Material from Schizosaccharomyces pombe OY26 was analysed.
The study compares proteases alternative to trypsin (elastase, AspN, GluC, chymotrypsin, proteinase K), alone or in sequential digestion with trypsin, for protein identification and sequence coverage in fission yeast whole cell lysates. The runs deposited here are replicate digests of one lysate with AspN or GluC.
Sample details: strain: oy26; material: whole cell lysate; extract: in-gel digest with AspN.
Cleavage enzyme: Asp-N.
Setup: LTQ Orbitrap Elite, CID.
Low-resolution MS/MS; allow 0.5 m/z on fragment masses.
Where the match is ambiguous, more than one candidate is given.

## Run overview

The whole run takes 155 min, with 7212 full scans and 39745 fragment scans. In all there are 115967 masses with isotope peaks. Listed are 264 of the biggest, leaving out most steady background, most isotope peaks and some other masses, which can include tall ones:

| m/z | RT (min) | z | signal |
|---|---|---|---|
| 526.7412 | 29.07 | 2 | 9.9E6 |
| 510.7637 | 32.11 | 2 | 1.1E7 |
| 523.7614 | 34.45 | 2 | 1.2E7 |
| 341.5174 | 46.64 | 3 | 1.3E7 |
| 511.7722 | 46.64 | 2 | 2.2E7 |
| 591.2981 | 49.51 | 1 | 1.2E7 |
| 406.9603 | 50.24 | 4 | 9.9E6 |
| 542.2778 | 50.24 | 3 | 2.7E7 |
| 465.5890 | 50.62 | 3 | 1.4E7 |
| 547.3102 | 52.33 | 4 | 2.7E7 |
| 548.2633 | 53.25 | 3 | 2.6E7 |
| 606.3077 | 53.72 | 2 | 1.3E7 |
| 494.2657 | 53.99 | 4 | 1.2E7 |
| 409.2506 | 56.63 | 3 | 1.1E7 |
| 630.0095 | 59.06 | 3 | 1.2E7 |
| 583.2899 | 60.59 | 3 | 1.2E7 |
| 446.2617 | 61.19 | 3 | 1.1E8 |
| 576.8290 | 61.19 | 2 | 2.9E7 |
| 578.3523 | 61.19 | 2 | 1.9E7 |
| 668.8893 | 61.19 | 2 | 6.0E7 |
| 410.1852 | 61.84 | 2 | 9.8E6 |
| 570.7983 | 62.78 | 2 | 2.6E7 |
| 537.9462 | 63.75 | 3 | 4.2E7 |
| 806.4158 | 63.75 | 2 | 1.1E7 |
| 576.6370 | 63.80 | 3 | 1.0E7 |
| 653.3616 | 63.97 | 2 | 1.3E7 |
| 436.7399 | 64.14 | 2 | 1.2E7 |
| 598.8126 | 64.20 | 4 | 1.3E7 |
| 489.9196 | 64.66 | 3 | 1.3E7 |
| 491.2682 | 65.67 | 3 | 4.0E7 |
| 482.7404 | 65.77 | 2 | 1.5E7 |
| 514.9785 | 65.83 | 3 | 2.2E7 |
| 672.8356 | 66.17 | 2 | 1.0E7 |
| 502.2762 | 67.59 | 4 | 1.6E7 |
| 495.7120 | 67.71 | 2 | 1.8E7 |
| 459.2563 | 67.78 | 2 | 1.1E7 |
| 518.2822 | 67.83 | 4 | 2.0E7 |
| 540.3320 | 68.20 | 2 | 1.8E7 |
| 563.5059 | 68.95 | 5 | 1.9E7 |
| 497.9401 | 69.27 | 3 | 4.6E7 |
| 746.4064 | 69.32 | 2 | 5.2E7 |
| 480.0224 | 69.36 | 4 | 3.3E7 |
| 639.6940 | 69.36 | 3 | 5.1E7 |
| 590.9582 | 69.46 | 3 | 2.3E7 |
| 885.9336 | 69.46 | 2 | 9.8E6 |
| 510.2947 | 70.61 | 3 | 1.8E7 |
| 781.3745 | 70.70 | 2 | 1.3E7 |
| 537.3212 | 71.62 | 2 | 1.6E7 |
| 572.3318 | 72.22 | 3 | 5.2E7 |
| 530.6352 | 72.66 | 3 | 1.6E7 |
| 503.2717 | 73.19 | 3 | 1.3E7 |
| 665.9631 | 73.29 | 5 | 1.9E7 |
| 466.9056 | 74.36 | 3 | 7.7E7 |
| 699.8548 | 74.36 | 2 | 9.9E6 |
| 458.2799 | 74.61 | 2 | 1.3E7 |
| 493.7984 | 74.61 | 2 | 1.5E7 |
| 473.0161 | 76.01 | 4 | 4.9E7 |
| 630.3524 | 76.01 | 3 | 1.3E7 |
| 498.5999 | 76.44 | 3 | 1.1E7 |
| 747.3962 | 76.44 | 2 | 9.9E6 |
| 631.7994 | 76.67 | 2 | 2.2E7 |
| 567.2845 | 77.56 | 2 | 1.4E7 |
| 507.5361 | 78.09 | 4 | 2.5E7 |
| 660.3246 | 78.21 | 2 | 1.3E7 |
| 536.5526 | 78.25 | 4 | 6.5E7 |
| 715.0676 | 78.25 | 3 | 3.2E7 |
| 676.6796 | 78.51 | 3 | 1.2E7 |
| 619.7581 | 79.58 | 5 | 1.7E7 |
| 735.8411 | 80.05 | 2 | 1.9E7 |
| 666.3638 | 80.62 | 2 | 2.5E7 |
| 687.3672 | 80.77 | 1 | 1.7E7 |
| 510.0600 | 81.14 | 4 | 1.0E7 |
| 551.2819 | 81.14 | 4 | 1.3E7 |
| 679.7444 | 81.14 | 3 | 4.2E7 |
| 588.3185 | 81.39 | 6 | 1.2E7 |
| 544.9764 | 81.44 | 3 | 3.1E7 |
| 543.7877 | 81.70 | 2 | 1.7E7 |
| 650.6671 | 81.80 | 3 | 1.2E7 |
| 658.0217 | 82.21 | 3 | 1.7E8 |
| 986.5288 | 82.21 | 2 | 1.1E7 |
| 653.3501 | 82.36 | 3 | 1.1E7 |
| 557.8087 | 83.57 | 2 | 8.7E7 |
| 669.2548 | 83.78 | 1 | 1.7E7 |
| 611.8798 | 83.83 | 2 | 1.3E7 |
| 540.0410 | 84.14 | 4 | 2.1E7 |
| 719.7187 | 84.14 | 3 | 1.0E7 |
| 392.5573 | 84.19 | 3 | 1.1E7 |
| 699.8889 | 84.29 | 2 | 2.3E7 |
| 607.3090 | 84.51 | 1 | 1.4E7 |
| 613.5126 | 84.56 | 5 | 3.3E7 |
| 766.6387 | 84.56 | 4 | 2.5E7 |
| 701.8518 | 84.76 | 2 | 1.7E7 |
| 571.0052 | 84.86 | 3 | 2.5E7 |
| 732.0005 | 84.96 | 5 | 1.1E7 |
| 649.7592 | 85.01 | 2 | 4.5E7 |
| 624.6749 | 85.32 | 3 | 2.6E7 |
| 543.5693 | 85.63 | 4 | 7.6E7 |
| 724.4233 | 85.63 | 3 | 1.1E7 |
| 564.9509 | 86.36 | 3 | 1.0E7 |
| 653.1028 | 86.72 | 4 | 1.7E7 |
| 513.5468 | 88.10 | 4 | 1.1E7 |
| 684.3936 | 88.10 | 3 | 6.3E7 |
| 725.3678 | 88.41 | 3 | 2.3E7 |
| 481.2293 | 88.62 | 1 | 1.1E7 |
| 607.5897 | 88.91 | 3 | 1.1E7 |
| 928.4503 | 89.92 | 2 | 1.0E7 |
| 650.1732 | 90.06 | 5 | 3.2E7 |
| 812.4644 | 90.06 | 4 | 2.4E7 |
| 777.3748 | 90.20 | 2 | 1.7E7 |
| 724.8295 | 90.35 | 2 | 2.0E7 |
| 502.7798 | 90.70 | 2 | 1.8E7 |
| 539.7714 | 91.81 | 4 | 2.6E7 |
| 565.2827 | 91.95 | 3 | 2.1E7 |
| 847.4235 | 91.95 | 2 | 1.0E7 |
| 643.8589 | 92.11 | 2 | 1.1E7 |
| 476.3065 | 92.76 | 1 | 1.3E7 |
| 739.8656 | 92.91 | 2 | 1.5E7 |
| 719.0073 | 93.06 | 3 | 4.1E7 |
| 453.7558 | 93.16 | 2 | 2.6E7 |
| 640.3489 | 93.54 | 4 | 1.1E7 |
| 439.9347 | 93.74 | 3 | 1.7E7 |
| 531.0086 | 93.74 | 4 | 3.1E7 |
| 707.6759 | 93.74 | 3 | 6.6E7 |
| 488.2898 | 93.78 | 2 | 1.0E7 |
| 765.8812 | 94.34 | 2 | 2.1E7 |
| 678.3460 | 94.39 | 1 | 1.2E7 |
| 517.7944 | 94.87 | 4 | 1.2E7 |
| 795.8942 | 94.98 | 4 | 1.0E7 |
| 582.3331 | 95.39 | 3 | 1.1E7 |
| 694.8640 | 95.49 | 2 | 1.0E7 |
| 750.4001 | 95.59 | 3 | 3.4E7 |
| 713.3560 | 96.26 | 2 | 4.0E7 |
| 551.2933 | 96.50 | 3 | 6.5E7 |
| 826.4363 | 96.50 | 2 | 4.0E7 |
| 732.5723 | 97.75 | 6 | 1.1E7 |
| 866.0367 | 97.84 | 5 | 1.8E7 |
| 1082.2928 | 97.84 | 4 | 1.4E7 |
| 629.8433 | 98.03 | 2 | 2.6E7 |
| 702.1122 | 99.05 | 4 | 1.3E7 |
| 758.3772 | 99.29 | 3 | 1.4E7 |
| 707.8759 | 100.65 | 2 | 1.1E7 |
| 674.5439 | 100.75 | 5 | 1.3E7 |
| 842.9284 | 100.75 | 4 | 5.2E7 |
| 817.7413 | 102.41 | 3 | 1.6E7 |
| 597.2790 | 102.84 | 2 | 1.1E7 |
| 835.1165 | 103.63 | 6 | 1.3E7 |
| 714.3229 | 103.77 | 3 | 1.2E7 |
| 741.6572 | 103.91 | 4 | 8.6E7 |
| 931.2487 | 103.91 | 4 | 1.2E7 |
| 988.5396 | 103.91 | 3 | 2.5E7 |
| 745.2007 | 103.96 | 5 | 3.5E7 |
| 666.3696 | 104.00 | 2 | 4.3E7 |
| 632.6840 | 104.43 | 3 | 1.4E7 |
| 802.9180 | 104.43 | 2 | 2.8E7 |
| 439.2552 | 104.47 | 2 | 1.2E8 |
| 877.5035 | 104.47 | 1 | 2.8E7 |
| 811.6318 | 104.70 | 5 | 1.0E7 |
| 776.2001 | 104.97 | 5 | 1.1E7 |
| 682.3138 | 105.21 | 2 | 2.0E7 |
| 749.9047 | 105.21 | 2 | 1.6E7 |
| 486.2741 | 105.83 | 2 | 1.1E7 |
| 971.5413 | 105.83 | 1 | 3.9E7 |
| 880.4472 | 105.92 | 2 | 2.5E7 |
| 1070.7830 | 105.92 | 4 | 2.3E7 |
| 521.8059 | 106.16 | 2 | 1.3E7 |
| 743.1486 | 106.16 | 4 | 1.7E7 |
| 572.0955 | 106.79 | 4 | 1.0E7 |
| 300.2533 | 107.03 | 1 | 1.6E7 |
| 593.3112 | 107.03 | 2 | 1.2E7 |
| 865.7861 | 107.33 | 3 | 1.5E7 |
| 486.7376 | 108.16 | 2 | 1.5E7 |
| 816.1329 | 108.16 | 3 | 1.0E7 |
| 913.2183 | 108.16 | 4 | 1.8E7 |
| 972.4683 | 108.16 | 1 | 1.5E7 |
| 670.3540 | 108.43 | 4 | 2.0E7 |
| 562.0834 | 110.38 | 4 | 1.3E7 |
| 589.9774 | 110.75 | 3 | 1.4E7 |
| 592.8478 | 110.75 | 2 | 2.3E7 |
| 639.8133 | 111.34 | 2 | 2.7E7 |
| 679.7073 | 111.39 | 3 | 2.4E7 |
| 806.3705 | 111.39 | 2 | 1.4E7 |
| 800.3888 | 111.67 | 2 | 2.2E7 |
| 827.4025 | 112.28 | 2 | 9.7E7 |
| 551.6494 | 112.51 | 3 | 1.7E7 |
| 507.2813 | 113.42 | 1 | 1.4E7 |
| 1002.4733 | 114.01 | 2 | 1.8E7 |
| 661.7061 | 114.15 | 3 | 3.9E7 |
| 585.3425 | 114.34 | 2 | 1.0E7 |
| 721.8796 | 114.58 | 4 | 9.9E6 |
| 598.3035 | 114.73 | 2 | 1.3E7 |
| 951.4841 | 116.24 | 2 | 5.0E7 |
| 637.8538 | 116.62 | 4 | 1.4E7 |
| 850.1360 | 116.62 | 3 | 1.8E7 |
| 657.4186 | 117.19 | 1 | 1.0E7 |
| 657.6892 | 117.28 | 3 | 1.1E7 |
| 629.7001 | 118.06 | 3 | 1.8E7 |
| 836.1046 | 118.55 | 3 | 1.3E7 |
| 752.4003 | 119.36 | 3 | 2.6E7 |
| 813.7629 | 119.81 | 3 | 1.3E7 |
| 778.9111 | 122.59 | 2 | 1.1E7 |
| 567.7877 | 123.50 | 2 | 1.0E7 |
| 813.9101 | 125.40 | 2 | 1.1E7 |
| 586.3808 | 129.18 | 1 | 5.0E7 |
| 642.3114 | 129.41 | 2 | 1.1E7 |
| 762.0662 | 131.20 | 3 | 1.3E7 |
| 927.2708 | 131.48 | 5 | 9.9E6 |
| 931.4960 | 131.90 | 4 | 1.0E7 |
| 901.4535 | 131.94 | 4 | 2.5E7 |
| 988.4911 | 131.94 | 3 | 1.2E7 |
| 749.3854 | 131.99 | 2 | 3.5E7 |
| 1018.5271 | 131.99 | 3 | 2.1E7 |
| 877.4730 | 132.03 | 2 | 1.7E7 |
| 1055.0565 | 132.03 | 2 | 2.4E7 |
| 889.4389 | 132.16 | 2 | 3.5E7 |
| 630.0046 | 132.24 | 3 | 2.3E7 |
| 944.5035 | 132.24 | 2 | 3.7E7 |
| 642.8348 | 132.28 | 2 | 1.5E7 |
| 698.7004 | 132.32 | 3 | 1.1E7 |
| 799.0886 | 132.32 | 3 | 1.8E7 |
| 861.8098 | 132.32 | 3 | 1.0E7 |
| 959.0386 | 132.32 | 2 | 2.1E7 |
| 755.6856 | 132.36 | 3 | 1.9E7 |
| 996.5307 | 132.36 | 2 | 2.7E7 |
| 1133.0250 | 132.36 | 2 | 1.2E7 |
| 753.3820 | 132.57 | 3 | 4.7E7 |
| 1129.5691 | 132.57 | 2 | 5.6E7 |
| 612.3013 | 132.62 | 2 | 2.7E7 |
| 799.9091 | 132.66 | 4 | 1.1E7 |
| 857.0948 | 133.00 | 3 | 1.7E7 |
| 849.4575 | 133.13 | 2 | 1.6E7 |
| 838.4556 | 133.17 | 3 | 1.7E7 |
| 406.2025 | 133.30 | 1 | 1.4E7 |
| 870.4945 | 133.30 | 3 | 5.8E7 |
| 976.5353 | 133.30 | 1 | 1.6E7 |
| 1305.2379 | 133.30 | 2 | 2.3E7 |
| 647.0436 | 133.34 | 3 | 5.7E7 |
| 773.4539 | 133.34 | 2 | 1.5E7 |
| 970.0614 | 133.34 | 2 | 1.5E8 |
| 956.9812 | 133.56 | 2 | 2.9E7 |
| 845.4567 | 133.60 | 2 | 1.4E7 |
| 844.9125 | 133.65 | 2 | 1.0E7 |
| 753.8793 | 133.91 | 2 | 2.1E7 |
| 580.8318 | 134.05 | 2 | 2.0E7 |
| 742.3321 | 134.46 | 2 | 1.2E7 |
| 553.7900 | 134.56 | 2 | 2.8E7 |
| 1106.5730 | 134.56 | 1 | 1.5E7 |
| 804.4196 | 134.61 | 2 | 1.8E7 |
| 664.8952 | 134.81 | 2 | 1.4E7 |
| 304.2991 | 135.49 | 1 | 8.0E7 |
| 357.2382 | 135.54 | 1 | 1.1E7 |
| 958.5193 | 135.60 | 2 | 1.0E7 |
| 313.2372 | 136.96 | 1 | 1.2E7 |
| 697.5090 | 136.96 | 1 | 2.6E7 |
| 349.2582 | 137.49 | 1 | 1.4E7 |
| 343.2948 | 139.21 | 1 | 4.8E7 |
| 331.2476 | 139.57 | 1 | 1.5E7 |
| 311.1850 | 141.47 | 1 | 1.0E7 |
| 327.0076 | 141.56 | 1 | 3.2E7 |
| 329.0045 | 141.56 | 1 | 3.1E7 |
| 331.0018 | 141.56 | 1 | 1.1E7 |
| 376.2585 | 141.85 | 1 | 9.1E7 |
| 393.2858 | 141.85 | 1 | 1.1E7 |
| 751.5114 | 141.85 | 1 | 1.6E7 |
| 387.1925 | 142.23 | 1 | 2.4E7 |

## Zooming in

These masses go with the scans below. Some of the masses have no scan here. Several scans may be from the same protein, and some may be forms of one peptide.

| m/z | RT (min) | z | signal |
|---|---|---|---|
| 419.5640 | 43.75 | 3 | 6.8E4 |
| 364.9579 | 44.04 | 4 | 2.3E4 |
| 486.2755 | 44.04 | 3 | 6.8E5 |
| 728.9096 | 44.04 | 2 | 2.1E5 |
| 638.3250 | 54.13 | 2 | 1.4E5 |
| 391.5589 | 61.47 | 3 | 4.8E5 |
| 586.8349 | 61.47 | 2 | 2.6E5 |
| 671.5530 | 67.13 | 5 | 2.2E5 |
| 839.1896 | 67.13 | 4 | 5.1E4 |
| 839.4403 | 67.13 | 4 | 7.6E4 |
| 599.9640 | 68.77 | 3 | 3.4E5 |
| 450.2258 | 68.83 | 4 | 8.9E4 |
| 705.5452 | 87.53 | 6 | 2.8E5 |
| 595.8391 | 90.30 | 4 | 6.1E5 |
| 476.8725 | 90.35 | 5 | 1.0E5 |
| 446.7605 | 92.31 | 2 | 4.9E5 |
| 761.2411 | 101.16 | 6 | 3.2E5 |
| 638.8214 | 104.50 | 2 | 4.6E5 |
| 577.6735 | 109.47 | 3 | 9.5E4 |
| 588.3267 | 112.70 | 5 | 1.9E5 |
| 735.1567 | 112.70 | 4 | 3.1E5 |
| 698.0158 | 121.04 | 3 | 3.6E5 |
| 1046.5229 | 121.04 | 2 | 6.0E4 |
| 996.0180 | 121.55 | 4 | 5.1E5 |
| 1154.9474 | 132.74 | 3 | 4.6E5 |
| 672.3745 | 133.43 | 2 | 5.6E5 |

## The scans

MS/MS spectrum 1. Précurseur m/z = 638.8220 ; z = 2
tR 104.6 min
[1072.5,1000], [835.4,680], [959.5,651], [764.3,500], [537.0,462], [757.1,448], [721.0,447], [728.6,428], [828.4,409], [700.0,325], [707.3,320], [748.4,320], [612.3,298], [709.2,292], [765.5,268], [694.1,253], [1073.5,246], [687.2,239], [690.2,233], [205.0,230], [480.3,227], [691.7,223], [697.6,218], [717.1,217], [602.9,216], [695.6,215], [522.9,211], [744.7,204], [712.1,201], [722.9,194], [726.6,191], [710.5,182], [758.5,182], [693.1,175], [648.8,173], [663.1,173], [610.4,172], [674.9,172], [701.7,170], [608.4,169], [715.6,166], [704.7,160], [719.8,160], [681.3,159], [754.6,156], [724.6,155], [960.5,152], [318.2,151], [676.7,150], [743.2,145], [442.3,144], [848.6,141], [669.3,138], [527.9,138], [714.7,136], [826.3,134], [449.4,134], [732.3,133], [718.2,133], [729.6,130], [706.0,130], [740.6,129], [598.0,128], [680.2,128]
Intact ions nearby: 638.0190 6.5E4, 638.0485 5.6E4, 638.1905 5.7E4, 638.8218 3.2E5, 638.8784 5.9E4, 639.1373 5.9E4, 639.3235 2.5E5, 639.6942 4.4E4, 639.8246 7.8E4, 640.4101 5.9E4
Likeliest peptide: DVARVASEMIW, probability 0.99
Assignments: b10 (1072.5) | y7 (835.4) | b9 (959.5) | b10++ (537.0) | b8 (828.4) | b6 (612.3) | b10 13C (1073.5) | y1 (205.0) | b7-H2O (681.3) | b9 13C (960.5) | y2 (318.2) | b4 (442.3)

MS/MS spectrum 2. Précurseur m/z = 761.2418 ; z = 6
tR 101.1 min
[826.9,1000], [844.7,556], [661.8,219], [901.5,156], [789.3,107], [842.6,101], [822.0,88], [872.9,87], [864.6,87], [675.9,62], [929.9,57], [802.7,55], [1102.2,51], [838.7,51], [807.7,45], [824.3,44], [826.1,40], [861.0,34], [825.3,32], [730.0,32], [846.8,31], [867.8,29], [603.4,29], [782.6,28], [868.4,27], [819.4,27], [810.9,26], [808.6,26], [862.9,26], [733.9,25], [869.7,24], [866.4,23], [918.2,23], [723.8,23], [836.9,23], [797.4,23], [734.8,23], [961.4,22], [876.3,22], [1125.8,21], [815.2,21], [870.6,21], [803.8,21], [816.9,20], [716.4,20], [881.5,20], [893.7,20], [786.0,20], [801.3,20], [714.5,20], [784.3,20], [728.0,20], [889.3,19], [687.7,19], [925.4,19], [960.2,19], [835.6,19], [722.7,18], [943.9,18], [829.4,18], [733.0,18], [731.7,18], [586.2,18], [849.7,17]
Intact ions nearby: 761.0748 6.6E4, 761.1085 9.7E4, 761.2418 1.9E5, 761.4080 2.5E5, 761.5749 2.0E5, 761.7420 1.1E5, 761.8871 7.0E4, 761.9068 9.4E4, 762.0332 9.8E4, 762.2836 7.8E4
Likeliest peptide: DLQTYLNLNIAPPC[Carbamidomethyl]INFYERLKQSKPALMAEVKRASPSKG with an M+1 precursor, probability 0.55
Assignments: b8 (961.4) | b6-H2O (716.4)

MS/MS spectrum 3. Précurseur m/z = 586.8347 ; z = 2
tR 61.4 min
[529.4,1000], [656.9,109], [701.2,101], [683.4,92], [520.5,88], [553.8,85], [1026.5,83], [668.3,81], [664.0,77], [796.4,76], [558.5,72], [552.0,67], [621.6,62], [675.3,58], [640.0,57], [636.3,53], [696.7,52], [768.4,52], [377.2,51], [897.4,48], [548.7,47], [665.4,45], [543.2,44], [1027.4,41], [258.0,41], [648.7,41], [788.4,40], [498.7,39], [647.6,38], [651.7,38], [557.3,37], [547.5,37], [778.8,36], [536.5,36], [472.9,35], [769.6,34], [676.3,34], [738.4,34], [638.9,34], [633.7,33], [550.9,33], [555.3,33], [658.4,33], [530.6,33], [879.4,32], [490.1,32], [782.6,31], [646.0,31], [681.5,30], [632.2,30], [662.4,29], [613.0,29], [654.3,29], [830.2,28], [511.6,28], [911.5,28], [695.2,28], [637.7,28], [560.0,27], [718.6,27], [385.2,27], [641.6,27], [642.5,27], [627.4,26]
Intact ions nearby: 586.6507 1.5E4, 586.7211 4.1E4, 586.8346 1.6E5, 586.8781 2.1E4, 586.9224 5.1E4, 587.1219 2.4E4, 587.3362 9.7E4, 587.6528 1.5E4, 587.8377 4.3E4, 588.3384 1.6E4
Likeliest peptide: DLRIGQITEK, probability 0.99
Assignments: y9++ (529.4) | b6 (683.4) | y9-H2O++ (520.5) | b9 (1026.5) | b7 (796.4) | y6 (675.3) | y3 (377.2) | b8 (897.4) | b6-H2O (665.4) | b9 13C (1027.4) | y7 (788.4) | b5 (555.3) | b8-H2O (879.4) | b3 (385.2)

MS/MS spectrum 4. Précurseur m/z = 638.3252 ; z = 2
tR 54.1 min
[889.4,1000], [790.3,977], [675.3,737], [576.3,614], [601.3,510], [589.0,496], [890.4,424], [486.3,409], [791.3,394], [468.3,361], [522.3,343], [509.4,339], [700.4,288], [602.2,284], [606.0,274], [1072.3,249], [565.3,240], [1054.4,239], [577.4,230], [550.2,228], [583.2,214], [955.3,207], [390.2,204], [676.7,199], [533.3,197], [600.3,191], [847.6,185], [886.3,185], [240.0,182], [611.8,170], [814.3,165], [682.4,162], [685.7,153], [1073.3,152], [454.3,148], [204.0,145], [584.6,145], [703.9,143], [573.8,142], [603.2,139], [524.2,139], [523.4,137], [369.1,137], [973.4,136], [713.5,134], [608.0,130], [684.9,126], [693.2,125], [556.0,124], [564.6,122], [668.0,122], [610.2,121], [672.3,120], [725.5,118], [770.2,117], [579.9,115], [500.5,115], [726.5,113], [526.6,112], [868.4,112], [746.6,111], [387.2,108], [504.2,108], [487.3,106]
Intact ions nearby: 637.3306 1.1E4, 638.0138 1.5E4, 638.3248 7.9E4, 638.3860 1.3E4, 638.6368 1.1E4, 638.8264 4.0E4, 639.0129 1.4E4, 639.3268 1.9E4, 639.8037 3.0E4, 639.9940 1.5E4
Likeliest peptide: [Acetyl]-SEKVDVGESVKG, probability 0.99
Assignments: y9 (889.4) | y8 (790.3) | y7 (675.3) | y6 (576.3) | b5 (601.3) | y9 13C (890.4) | b4 (486.3) | y8 13C (791.3) | b4-H2O (468.3) | y10++ (509.4) | b6 (700.4) | b10-H2O (1054.4) | y6 13C (577.4) | b5-H2O (583.2) | b9-H2O (955.3) | y4 (390.2) | b8 (886.3) | b6-H2O (682.4) | y2 (204.0) | y11++ (573.8) | b3-H2O (369.1) | b9 (973.4) | a6 (672.3) | b8-H2O (868.4) | b3 (387.2) | b4 13C (487.3)

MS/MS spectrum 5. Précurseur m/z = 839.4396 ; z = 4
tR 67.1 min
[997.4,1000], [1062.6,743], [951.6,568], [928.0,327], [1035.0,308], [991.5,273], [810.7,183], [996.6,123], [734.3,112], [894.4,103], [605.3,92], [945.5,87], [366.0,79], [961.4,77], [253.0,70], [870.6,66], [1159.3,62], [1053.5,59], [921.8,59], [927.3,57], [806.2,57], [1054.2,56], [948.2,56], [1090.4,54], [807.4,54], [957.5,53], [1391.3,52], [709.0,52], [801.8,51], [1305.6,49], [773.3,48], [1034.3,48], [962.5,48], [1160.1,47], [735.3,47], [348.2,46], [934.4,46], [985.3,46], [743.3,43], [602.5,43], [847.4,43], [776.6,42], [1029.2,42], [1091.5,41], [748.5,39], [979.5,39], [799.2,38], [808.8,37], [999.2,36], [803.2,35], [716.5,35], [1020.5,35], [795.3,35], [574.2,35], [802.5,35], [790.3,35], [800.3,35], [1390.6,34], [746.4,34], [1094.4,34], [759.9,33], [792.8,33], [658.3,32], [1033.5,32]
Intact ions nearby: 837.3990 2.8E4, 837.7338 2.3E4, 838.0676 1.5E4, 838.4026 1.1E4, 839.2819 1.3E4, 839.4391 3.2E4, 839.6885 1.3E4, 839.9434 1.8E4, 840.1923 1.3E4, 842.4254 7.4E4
Likeliest peptide: DHLHATAYQGHPLGRTILGPKENIESLTRE with an M+1 precursor, probability 0.95
Assignments: y19++ (1062.6) | y26+++ (951.6) | y28+++ (1035.0) | b18++ (991.5) | y6 (734.3) | y5 (605.3) | y26-NH3+++ or y26-H2O+++ (945.5) | b3 (366.0) | y8 (961.4) | b2 (253.0) | y21++ (1159.3) | y9 (1090.4) | y8 13C (962.5) | y6 13C (735.3) | y13++ (743.3) | y7 (847.4) | y9 13C (1091.5) | b5 (574.2) | y25++ (1390.6) | b7 (746.4) | b10 (1094.4)

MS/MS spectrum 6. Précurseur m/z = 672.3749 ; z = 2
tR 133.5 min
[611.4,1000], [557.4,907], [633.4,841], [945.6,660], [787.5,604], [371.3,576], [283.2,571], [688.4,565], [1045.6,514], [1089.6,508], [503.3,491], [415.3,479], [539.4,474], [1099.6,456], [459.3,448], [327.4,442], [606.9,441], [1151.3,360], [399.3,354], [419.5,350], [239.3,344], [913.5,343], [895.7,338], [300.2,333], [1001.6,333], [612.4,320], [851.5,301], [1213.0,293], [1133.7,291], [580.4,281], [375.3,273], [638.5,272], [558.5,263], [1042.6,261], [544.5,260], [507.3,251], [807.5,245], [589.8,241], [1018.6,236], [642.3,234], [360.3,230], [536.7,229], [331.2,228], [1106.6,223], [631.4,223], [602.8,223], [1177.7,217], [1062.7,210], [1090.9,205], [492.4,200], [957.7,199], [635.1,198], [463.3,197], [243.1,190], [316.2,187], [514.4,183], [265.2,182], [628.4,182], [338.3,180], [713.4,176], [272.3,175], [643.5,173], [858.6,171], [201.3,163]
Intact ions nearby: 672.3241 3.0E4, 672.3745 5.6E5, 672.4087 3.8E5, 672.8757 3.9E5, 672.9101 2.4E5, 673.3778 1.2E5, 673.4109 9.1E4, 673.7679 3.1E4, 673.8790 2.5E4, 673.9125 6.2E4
Likeliest peptide: DIAVSAVGSIEGLL, probability 0.99
Assignments: b6 (557.4) | y10 (945.6) | y8 (787.5) | a4 (371.3) | y7 (688.4) | b6-H2O (539.4) | b12 (1099.6) | b4 (399.3) | b10 (913.5) | b3 (300.2) | b6 13C (558.5) | b11 (1042.6) | y6 (631.4) | a7 (628.4) | b8 (713.4) | a3 (272.3) | y9 (858.6) | a2 (201.3)

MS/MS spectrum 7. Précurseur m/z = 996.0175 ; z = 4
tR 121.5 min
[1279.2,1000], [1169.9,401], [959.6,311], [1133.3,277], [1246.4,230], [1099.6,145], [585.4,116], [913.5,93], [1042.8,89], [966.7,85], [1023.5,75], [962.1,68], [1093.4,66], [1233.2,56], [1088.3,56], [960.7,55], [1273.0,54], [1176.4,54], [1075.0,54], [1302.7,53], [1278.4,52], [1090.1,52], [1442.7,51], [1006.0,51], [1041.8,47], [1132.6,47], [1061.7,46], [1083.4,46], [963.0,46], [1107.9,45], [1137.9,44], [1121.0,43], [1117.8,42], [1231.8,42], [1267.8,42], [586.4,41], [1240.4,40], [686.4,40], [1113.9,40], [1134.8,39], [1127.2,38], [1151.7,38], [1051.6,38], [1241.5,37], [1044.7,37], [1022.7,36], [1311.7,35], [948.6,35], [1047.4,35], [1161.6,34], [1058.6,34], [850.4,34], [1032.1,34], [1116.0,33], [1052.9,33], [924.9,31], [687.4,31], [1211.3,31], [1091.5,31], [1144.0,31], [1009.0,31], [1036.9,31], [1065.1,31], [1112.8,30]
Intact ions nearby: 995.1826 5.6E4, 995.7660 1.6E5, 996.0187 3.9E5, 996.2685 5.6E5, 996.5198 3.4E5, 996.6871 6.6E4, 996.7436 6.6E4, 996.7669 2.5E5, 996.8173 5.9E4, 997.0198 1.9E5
Likeliest peptide: DAYVGGESGGLGKKVDWEAASFIPVSYVLAGGLTPKNVQ with an M+1 precursor, probability 0.90
Assignments: b23++ (1169.9) | y5 (585.4) | y9 (913.5) | y10-H2O (966.7) | y5 13C (586.4) | y6 (686.4)

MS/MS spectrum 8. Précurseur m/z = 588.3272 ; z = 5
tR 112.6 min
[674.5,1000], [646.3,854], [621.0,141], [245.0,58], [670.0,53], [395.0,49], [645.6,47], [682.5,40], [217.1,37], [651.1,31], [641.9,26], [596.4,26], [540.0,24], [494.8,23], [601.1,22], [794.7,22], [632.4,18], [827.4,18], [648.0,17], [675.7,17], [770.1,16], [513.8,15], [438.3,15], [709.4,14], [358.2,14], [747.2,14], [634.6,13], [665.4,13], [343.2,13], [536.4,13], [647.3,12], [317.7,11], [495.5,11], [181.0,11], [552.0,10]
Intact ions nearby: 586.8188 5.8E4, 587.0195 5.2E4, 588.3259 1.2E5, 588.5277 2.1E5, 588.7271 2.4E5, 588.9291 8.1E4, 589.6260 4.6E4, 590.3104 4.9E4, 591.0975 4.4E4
Likeliest peptide: DEITVDELEKLNPLKLVLSPGPGHPAR, probability 0.90
Assignments: b2 (245.0) | y8++ (395.0) | a2 (217.1) | y10++ (494.8) | y12++ (601.1)

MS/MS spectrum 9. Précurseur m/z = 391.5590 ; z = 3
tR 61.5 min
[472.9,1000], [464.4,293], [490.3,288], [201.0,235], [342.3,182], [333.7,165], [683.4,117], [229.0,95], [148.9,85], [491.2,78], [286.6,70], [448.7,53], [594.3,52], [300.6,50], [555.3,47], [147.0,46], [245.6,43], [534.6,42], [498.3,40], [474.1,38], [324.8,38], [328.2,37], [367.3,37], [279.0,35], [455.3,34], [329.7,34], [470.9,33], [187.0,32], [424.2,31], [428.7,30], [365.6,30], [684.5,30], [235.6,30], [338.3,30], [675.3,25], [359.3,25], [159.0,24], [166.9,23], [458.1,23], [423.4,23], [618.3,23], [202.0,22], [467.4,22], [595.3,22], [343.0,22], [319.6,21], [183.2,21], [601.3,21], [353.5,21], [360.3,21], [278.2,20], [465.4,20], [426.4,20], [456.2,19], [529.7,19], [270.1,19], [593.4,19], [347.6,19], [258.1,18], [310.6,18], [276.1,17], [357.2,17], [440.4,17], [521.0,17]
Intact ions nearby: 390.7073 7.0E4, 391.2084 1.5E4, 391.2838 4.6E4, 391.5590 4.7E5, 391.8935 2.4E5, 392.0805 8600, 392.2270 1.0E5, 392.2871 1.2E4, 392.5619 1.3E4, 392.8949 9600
The same neutral mass as scan 3, in a different charge state and at about the same time. The peaks in common include that scan's b5, b6 and y6.
Likeliest peptide: DLRIGQITEK, probability 0.99
Assignments: y8++ (472.9) | y4 (490.3) | a2 (201.0) | b6++ (342.3) | b6-NH3++ or b6-H2O++ (333.7) | b6 (683.4) | b2 (229.0) | y4 13C (491.2) | b5 (555.3) | y1 (147.0) | b4 (498.3) | b6 13C (684.5) | y6 (675.3) | y5 (618.3)

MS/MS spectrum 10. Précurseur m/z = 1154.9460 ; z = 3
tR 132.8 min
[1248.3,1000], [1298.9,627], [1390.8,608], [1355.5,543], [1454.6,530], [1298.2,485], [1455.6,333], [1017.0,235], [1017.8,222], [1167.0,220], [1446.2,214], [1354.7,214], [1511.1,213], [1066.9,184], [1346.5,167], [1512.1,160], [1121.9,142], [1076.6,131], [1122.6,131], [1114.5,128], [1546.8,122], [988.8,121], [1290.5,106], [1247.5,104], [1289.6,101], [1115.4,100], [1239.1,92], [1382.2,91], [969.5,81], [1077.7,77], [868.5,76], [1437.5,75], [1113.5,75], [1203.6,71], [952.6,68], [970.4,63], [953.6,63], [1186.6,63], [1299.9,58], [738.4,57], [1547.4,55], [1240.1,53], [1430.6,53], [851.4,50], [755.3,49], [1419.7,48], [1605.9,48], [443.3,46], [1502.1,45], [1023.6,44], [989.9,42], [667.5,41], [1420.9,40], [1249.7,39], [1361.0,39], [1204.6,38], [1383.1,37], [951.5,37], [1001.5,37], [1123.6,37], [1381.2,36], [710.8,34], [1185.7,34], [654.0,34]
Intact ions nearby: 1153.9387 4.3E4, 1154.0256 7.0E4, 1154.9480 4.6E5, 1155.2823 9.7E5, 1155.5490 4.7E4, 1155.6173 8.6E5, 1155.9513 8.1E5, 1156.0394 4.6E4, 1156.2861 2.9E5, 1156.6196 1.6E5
Likeliest peptide: DANAAIQALTYAQVGASVISVLTEPKWFKGSLN, probability 0.99
Assignments: y26++ or b27-H2O++ (1390.8) | y27++ (1454.6) | y24++ (1298.2) | y19++ (1017.0) | y25++ (1354.7) | y28++ (1511.1) | y20++ (1066.9) | y21-H2O++ or y21-NH3++ (1121.9) | y9 (1076.6) | b11-H2O (1114.5) | y29++ (1546.8) | y18++ (988.8) | y23++ (1247.5) | b11-H2O 13C (1115.4) | y23-H2O++ or y23-NH3++ (1239.1) | b10 (969.5) | y9 13C (1077.7) | b9 (868.5) | b12 (1203.6) | b10-NH3 (952.6) | b10 13C (970.4) | b12-NH3 (1186.6) | b8-NH3 (738.4) | b14 (1430.6) | b8 (755.3) | y12 (1419.7) | y14 (1605.9) | b5 (443.3) | y12 13C (1420.9) | b12 13C (1204.6) | b10-H2O (951.5) | y26-H2O++ (1381.2)

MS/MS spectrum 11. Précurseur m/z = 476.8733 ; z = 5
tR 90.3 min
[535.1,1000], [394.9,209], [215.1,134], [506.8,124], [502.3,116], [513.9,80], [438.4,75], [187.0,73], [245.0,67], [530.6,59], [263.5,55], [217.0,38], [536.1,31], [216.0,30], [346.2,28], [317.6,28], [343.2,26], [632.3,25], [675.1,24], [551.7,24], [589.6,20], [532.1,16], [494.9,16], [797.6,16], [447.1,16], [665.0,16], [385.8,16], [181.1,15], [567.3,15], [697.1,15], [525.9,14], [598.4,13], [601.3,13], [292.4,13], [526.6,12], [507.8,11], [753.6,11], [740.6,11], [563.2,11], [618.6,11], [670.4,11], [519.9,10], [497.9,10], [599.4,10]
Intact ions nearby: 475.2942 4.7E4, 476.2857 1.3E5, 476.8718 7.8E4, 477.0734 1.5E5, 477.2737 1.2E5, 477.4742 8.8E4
Likeliest peptide: DELEKLNPLKLVLSPGPGHPAR, probability 0.99
Assignments: y8++ (394.9) | y15+++ (513.9) | y9++ (438.4) | b2 (245.0) | a2 (217.0) | y7++ (346.2) | y6++ (317.6) | y3 (343.2) | y18+++ (632.3)

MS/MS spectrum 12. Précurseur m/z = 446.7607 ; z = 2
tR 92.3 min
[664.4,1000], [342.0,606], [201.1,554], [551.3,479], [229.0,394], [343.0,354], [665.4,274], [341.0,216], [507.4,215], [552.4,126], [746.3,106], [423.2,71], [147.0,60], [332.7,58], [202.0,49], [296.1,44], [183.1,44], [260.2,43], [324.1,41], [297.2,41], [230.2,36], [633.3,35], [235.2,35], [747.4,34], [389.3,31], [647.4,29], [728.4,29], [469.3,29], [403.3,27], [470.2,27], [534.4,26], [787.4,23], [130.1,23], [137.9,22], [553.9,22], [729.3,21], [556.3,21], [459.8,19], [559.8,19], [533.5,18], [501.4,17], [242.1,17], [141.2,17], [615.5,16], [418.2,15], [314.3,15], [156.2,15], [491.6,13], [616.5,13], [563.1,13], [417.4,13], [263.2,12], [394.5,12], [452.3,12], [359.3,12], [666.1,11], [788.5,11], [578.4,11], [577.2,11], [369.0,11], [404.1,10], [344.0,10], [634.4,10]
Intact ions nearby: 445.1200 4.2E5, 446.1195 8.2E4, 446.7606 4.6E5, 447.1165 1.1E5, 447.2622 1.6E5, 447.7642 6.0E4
Likeliest peptide: DLLQYIK, probability 0.99
Assignments: y5 (664.4) | b3 (342.0) | a2 (201.1) | y4 (551.3) | b2 (229.0) | y5 13C (665.4) | y4 13C (552.4) | b6 (746.3) | y3 (423.2) | y1 (147.0) | y5++ (332.7) | y2 (260.2) | b3-H2O (324.1) | b5 (633.3) | b6 13C (747.4) | y6++ (389.3) | y5-NH3 (647.4) | b6-H2O (728.4) | b4 (470.2) | y1-NH3 (130.1) | b5 13C (634.4)

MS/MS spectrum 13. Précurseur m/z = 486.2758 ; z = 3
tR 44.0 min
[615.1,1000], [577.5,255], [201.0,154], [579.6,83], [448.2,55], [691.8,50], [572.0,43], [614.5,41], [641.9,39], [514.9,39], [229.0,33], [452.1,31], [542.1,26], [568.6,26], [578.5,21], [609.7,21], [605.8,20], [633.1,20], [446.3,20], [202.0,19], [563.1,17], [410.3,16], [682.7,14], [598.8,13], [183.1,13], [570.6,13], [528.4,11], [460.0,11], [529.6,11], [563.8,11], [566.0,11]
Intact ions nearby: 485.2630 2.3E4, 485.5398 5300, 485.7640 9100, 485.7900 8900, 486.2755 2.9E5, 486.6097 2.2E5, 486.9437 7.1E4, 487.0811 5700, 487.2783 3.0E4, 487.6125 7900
Likeliest peptide: DIAESKRKPGLSVG, probability 0.99
Assignments: y12++ (615.1) | a2 (201.0) | y11++ (579.6) | y13+++ (448.2) | b12++ (641.9) | y10++ (514.9) | b2 (229.0) | b10++ (542.1) | y12-H2O++ (605.8)

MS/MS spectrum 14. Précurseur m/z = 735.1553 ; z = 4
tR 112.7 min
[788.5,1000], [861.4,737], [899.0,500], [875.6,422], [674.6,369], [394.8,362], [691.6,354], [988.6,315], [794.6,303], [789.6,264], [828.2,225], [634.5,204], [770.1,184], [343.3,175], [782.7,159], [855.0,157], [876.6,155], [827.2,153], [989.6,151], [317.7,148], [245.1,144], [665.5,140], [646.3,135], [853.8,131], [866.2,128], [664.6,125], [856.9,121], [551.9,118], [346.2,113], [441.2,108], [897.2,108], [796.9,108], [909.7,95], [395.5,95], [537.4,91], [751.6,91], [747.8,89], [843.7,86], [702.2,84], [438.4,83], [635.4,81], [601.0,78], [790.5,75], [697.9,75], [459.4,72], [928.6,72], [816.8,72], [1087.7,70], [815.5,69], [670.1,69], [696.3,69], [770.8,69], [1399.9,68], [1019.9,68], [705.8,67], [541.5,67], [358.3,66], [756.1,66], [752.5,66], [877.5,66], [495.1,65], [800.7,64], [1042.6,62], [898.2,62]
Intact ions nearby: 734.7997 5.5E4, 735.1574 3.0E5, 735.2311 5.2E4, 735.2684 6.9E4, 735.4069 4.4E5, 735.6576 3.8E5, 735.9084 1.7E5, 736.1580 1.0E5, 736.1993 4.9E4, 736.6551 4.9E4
Same neutral mass as scan 8, at another charge and at about the same time. The peaks in common include scan 8's b2, y8++, y10++ and y12++.
Likeliest peptide: DEITVDELEKLNPLKLVLSPGPGHPAR, probability 0.99
Assignments: y8 (788.5) | y9 (875.6) | y8++ (394.8) | y7 (691.6) | y10 (988.6) | y22+++ (794.6) | y8 13C (789.6) | y6 (634.5) | y15++ (770.1) | y3 (343.3) | y9 13C (876.6) | y16++ (827.2) | y10 13C (989.6) | y6++ (317.7) | b2 (245.1) | b24+++ (866.2) | y16+++ (551.9) | y7++ (346.2) | b4-H2O (441.2) | y5 (537.4) | y6 13C (635.4) | y12++ (601.0) | b4 (459.4) | y11 (1087.7) | b12 (1399.9) | b3 (358.3) | y21+++ (756.1) | y10++ (495.1)

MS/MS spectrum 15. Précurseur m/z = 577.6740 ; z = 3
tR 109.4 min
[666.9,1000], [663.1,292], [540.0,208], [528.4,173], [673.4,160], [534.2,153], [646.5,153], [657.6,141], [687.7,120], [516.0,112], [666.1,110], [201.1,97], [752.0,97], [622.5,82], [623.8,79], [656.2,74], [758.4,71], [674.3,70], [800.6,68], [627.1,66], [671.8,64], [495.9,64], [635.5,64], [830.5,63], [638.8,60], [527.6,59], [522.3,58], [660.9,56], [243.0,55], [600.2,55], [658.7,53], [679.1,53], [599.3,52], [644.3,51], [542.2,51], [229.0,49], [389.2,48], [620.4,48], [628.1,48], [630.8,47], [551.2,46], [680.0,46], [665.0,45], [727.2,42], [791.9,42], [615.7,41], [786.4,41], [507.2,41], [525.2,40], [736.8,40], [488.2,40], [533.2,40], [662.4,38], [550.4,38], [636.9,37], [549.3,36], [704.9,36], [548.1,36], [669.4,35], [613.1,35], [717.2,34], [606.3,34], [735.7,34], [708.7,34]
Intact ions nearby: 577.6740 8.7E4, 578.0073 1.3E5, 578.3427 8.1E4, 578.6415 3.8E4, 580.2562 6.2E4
Likeliest peptide: DLEKIKAFINAVKEL, probability 0.99
Assignments: b12-H2O++ (663.1) | y6 (673.4) | b14+++ (534.2) | y12++ (687.7) | a2 (201.1) | y13++ (752.0) | b11++ (622.5) | y6 13C (674.3) | b5 (599.3) | y3 (389.2) | y7 (786.4)

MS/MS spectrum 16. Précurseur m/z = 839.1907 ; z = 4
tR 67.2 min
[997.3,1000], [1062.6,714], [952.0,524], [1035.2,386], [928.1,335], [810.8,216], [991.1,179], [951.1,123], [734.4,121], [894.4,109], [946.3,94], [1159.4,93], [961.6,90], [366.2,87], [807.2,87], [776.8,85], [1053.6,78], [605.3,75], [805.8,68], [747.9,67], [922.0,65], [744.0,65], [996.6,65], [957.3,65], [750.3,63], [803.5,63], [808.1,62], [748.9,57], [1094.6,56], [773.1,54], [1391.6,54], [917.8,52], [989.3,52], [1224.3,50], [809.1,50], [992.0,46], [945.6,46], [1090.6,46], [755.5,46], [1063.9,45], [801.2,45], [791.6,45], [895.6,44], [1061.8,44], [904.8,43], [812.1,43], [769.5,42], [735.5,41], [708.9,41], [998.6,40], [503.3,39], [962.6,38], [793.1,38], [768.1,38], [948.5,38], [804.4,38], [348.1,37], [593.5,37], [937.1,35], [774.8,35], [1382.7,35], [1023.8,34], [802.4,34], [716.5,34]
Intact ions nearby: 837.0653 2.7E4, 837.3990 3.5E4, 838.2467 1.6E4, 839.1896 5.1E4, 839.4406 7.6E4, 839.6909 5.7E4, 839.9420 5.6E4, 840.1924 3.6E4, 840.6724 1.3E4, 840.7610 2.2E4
Likeliest peptide: DHLHATAYQGHPLGRTILGPKENIESLTRE, probability 0.90
Assignments: y27+++ (997.3) | y27-H2O+++ or b18++ (991.1) | y6 (734.4) | b26+++ (946.3) | y21++ (1159.4) | y8 (961.6) | b3 (366.2) | y5 (605.3) | y17++ (957.3) | b10 (1094.6) | y9 (1090.6) | y6 13C (735.5) | b4 (503.3) | y8 13C (962.6) | y6-H2O (716.5)

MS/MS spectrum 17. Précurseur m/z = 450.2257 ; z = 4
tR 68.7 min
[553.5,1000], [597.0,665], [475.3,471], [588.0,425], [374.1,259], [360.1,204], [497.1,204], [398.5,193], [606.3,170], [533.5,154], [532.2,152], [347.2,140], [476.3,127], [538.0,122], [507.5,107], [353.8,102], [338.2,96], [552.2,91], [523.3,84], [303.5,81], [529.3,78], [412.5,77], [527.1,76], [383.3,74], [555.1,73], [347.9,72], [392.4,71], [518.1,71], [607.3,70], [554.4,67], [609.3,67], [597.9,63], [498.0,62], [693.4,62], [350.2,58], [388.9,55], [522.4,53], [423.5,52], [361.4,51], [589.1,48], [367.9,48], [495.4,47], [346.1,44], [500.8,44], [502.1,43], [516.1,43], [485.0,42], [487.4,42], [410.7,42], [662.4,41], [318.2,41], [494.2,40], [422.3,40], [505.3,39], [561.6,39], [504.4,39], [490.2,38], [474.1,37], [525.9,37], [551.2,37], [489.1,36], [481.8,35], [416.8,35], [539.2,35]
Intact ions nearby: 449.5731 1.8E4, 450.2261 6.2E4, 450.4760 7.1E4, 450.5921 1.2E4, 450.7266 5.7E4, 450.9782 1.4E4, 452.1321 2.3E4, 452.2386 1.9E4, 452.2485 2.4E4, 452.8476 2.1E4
Likeliest peptide: DYNRIRSSISMNRW, probability 0.99
Assignments: b9++ (553.5) | b10++ (597.0) | y3 (475.3) | b10-H2O++ (588.0) | b8++ (497.1) | b10+++ (398.5) | y4 (606.3) | b4-NH3 or b13+++ (532.2) | y5++ (347.2) | y3 13C (476.3) | y12+++ (507.5) | y4 13C (607.3) | y5 (693.4)

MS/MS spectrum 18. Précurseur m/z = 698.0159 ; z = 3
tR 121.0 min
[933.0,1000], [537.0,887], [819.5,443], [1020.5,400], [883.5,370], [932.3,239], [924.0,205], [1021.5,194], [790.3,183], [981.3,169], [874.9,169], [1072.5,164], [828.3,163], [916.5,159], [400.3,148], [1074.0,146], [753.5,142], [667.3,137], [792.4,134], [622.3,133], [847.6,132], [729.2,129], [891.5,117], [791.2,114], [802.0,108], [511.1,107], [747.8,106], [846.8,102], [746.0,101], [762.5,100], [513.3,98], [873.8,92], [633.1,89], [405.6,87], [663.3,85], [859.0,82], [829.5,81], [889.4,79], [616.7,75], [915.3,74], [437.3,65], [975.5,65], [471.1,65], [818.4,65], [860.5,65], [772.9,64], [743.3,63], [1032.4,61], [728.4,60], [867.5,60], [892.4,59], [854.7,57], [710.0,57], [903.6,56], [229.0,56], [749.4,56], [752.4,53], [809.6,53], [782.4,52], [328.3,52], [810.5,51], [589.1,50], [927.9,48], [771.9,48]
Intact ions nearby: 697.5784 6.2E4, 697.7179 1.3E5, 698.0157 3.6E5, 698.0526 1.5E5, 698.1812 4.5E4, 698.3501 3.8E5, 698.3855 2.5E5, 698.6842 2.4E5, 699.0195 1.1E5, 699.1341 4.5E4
Likeliest peptide: DIVQLHGQEPFEWIHML, probability 0.99
Assignments: y8++ (537.0) | b9 (1020.5) | b9 13C (1021.5) | b13++ (790.3) | b16++ (981.3) | y8 (1072.5) | y6 (828.3) | y3 (400.3) | y12-H2O++ (753.5) | y15+++ (622.3) | b8 (891.5) | b9++ (511.1) | b14++ (846.8) | y12++ (762.5) | y4 (513.3) | b11++ (633.1) | y6 13C (829.5) | b8-H2O++ (437.3) | y7 (975.5) | b8 13C (892.4) | b2 (229.0) | b3 (328.3)

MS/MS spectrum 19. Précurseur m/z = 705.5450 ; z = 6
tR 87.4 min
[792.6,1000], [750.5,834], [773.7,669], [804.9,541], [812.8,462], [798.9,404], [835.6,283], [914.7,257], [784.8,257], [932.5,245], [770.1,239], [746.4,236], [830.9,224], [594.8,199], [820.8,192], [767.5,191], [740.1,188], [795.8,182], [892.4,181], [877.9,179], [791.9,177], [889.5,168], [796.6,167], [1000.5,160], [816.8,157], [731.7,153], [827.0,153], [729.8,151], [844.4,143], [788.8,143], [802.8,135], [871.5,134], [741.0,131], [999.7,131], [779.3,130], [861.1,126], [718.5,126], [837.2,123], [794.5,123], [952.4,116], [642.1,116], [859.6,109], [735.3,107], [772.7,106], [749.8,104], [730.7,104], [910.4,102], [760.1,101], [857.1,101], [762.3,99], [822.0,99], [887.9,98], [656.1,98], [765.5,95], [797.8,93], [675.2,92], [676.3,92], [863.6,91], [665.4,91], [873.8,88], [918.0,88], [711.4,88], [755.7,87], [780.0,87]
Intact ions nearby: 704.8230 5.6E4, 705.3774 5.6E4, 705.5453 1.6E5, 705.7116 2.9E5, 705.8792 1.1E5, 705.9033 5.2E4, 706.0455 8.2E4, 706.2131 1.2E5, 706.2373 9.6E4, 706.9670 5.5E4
Likeliest peptide: DHLHATAYQGHPLGRTILGPKENIESLTREDLLQYIK with an M+1 precursor, probability 0.90
Assignments: b7 (746.4) | y7 (892.4)

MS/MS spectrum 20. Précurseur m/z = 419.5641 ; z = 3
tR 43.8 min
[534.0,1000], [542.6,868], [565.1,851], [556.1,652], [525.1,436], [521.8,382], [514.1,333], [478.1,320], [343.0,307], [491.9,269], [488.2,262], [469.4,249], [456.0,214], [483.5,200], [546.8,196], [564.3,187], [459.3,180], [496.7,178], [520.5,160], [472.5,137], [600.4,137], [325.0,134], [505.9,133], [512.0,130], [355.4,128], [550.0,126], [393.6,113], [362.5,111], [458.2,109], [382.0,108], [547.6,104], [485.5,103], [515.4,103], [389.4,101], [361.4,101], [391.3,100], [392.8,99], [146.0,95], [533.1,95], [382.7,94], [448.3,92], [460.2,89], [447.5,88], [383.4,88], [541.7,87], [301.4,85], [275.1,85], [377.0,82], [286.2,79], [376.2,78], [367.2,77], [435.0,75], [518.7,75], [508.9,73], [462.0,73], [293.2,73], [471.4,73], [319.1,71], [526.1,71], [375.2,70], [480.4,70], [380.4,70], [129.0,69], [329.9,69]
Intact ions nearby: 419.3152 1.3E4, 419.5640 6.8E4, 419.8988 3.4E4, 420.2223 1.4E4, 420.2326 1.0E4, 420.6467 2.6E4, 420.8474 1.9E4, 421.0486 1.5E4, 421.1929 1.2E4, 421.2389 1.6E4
Likeliest peptide: [Acetyl]-MERPTPRVTK, probability 0.95
Assignments: y9++ (542.6) | b9++ or b4 (556.1) | y8++ (478.1) | b7++ (456.0) | b3 (459.3) | y5 (600.4) | a1 (146.0) | a2 (275.1)

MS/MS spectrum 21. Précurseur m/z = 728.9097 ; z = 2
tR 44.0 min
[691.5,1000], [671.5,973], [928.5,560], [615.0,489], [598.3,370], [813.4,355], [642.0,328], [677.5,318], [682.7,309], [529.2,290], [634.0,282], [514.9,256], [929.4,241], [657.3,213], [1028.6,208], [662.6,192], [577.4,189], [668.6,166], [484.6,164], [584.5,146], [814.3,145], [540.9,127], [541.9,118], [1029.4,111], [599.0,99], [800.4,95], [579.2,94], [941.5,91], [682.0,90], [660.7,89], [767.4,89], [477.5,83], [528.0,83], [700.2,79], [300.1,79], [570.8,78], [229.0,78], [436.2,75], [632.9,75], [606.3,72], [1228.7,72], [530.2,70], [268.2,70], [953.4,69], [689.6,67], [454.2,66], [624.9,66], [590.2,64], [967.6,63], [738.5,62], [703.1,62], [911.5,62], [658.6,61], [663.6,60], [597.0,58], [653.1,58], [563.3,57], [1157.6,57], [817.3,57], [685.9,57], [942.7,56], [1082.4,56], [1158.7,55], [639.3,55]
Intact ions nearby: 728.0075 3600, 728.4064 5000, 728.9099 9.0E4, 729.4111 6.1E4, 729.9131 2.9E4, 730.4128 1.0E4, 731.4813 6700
The same neutral mass as scan 13, at another charge and at about the same time. Shared peaks include that scan's b2, b12++, y10++, y11++ and y12++.
Likeliest peptide: DIAESKRKPGLSVG, probability 0.99
Assignments: b13++ (691.5) | y13++ (671.5) | b8 (928.5) | y12++ (615.0) | b11++ (598.3) | y8 (813.4) | b12++ (642.0) | y6 (529.2) | y10++ (514.9) | b8 13C (929.4) | y7 (657.3) | y10 (1028.6) | y8 13C (814.3) | y10 13C (1029.4) | b7 (800.4) | y11++ (579.2) | y9 (941.5) | b3 (300.1) | b2 (229.0) | y12 (1228.7) | y6 13C (530.2) | b8-NH3 (911.5) | y11 (1157.6) | y9 13C (942.7) | b10 (1082.4) | y7-H2O (639.3)

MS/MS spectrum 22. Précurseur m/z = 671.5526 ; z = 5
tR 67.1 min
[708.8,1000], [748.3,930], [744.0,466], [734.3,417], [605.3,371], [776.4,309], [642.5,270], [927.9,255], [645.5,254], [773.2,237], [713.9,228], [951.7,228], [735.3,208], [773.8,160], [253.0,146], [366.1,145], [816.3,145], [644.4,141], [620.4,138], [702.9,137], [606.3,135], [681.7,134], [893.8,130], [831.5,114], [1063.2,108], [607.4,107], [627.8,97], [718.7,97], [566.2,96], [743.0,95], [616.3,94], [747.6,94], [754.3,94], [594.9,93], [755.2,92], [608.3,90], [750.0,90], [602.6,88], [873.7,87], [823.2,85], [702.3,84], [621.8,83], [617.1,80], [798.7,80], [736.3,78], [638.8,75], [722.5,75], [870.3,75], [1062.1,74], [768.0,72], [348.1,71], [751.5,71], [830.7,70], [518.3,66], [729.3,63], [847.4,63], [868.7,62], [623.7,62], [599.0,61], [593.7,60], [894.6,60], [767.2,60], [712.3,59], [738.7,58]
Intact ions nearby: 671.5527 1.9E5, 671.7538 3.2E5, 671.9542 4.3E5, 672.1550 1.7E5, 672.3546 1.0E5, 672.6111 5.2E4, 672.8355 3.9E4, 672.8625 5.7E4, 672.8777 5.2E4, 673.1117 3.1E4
The same neutral mass as scan 16, in a different charge state and at about the same time. The peaks in common include scan 16's b3, y5 and y6.
Likeliest peptide: DHLHATAYQGHPLGRTILGPKENIESLTRE, probability 0.99
Assignments: y19+++ (708.8) | y6 (734.3) | y5 (605.3) | y21+++ (773.2) | y6 13C (735.3) | b2 (253.0) | b3 (366.1) | y5 13C (606.3) | b11++ (616.3) | y20+++ (754.3) | b14++ (750.0) | y19++ (1062.1) | b3-H2O (348.1) | y4 (518.3) | y7 (847.4)

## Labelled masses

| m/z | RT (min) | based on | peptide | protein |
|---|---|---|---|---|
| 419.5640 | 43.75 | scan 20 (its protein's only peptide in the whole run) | [Acetyl]-MERPTPRVTK | ssb3 (rests on one peptide) |
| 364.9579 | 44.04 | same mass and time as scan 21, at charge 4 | DIAESKRKPGLSVG | trp1 |
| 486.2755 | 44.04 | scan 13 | DIAESKRKPGLSVG | trp1 |
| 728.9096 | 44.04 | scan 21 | DIAESKRKPGLSVG | trp1 |
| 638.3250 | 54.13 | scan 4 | [Acetyl]-SEKVDVGESVKG | trp1 |
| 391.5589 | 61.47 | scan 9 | DLRIGQITEK | qcr1 |
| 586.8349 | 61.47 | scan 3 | DLRIGQITEK | qcr1 |
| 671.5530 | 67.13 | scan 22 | DHLHATAYQGHPLGRTILGPKENIESLTRE | qcr1 |
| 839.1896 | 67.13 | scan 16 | DHLHATAYQGHPLGRTILGPKENIESLTRE | qcr1 |
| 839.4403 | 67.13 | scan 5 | DHLHATAYQGHPLGRTILGPKENIESLTRE with an M+1 precursor | qcr1 |
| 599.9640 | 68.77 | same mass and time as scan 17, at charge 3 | DYNRIRSSISMNRW | qcr1 |
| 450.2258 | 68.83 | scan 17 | DYNRIRSSISMNRW | qcr1 |
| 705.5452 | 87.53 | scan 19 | DHLHATAYQGHPLGRTILGPKENIESLTREDLLQYIK with an M+1 precursor | qcr1 |
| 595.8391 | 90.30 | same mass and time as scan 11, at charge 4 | DELEKLNPLKLVLSPGPGHPAR | trp1 |
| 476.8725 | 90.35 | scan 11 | DELEKLNPLKLVLSPGPGHPAR | trp1 |
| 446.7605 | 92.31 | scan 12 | DLLQYIK | qcr1 |
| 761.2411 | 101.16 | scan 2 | DLQTYLNLNIAPPC[Carbamidomethyl]INFYERLKQSKPALMAEVKRASPSKG with an M+1 precursor (uncertain) | trp1, if the peptide is right |
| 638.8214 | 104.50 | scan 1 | DVARVASEMIW | qcr1 |
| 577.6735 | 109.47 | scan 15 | DLEKIKAFINAVKEL | trp1 |
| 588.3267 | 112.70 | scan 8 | DEITVDELEKLNPLKLVLSPGPGHPAR | trp1 |
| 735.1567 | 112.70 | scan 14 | DEITVDELEKLNPLKLVLSPGPGHPAR | trp1 |
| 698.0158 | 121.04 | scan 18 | DIVQLHGQEPFEWIHML | trp1 |
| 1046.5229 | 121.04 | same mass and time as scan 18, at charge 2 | DIVQLHGQEPFEWIHML | trp1 |
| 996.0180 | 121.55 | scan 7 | DAYVGGESGGLGKKVDWEAASFIPVSYVLAGGLTPKNVQ with an M+1 precursor | trp1 |
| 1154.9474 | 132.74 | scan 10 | DANAAIQALTYAQVGASVISVLTEPKWFKGSLN | trp1 |
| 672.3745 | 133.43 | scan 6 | DIAVSAVGSIEGLL | qcr1 |

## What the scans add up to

- Scans 1, 3, 5, 6, 9, 12, 16, 17, 19 and 22: 7 peptides of Probable mitochondrial-processing peptidase subunit beta (qcr1, Q9P7X1). These scans cover residues 160-196, 407-427 and 430-457 of its 457 residues.
- Scans 4, 7, 8, 10, 11, 13, 14, 15, 18 and 21: 8 peptides of Multifunctional tryptophan biosynthesis protein (trp1, Q92370). These scans cover residues 2-13, 60-86, 268-281, 326-358, 640-656, 683-721 and 745-759 of its 759 residues. Scan 2 may belong here too.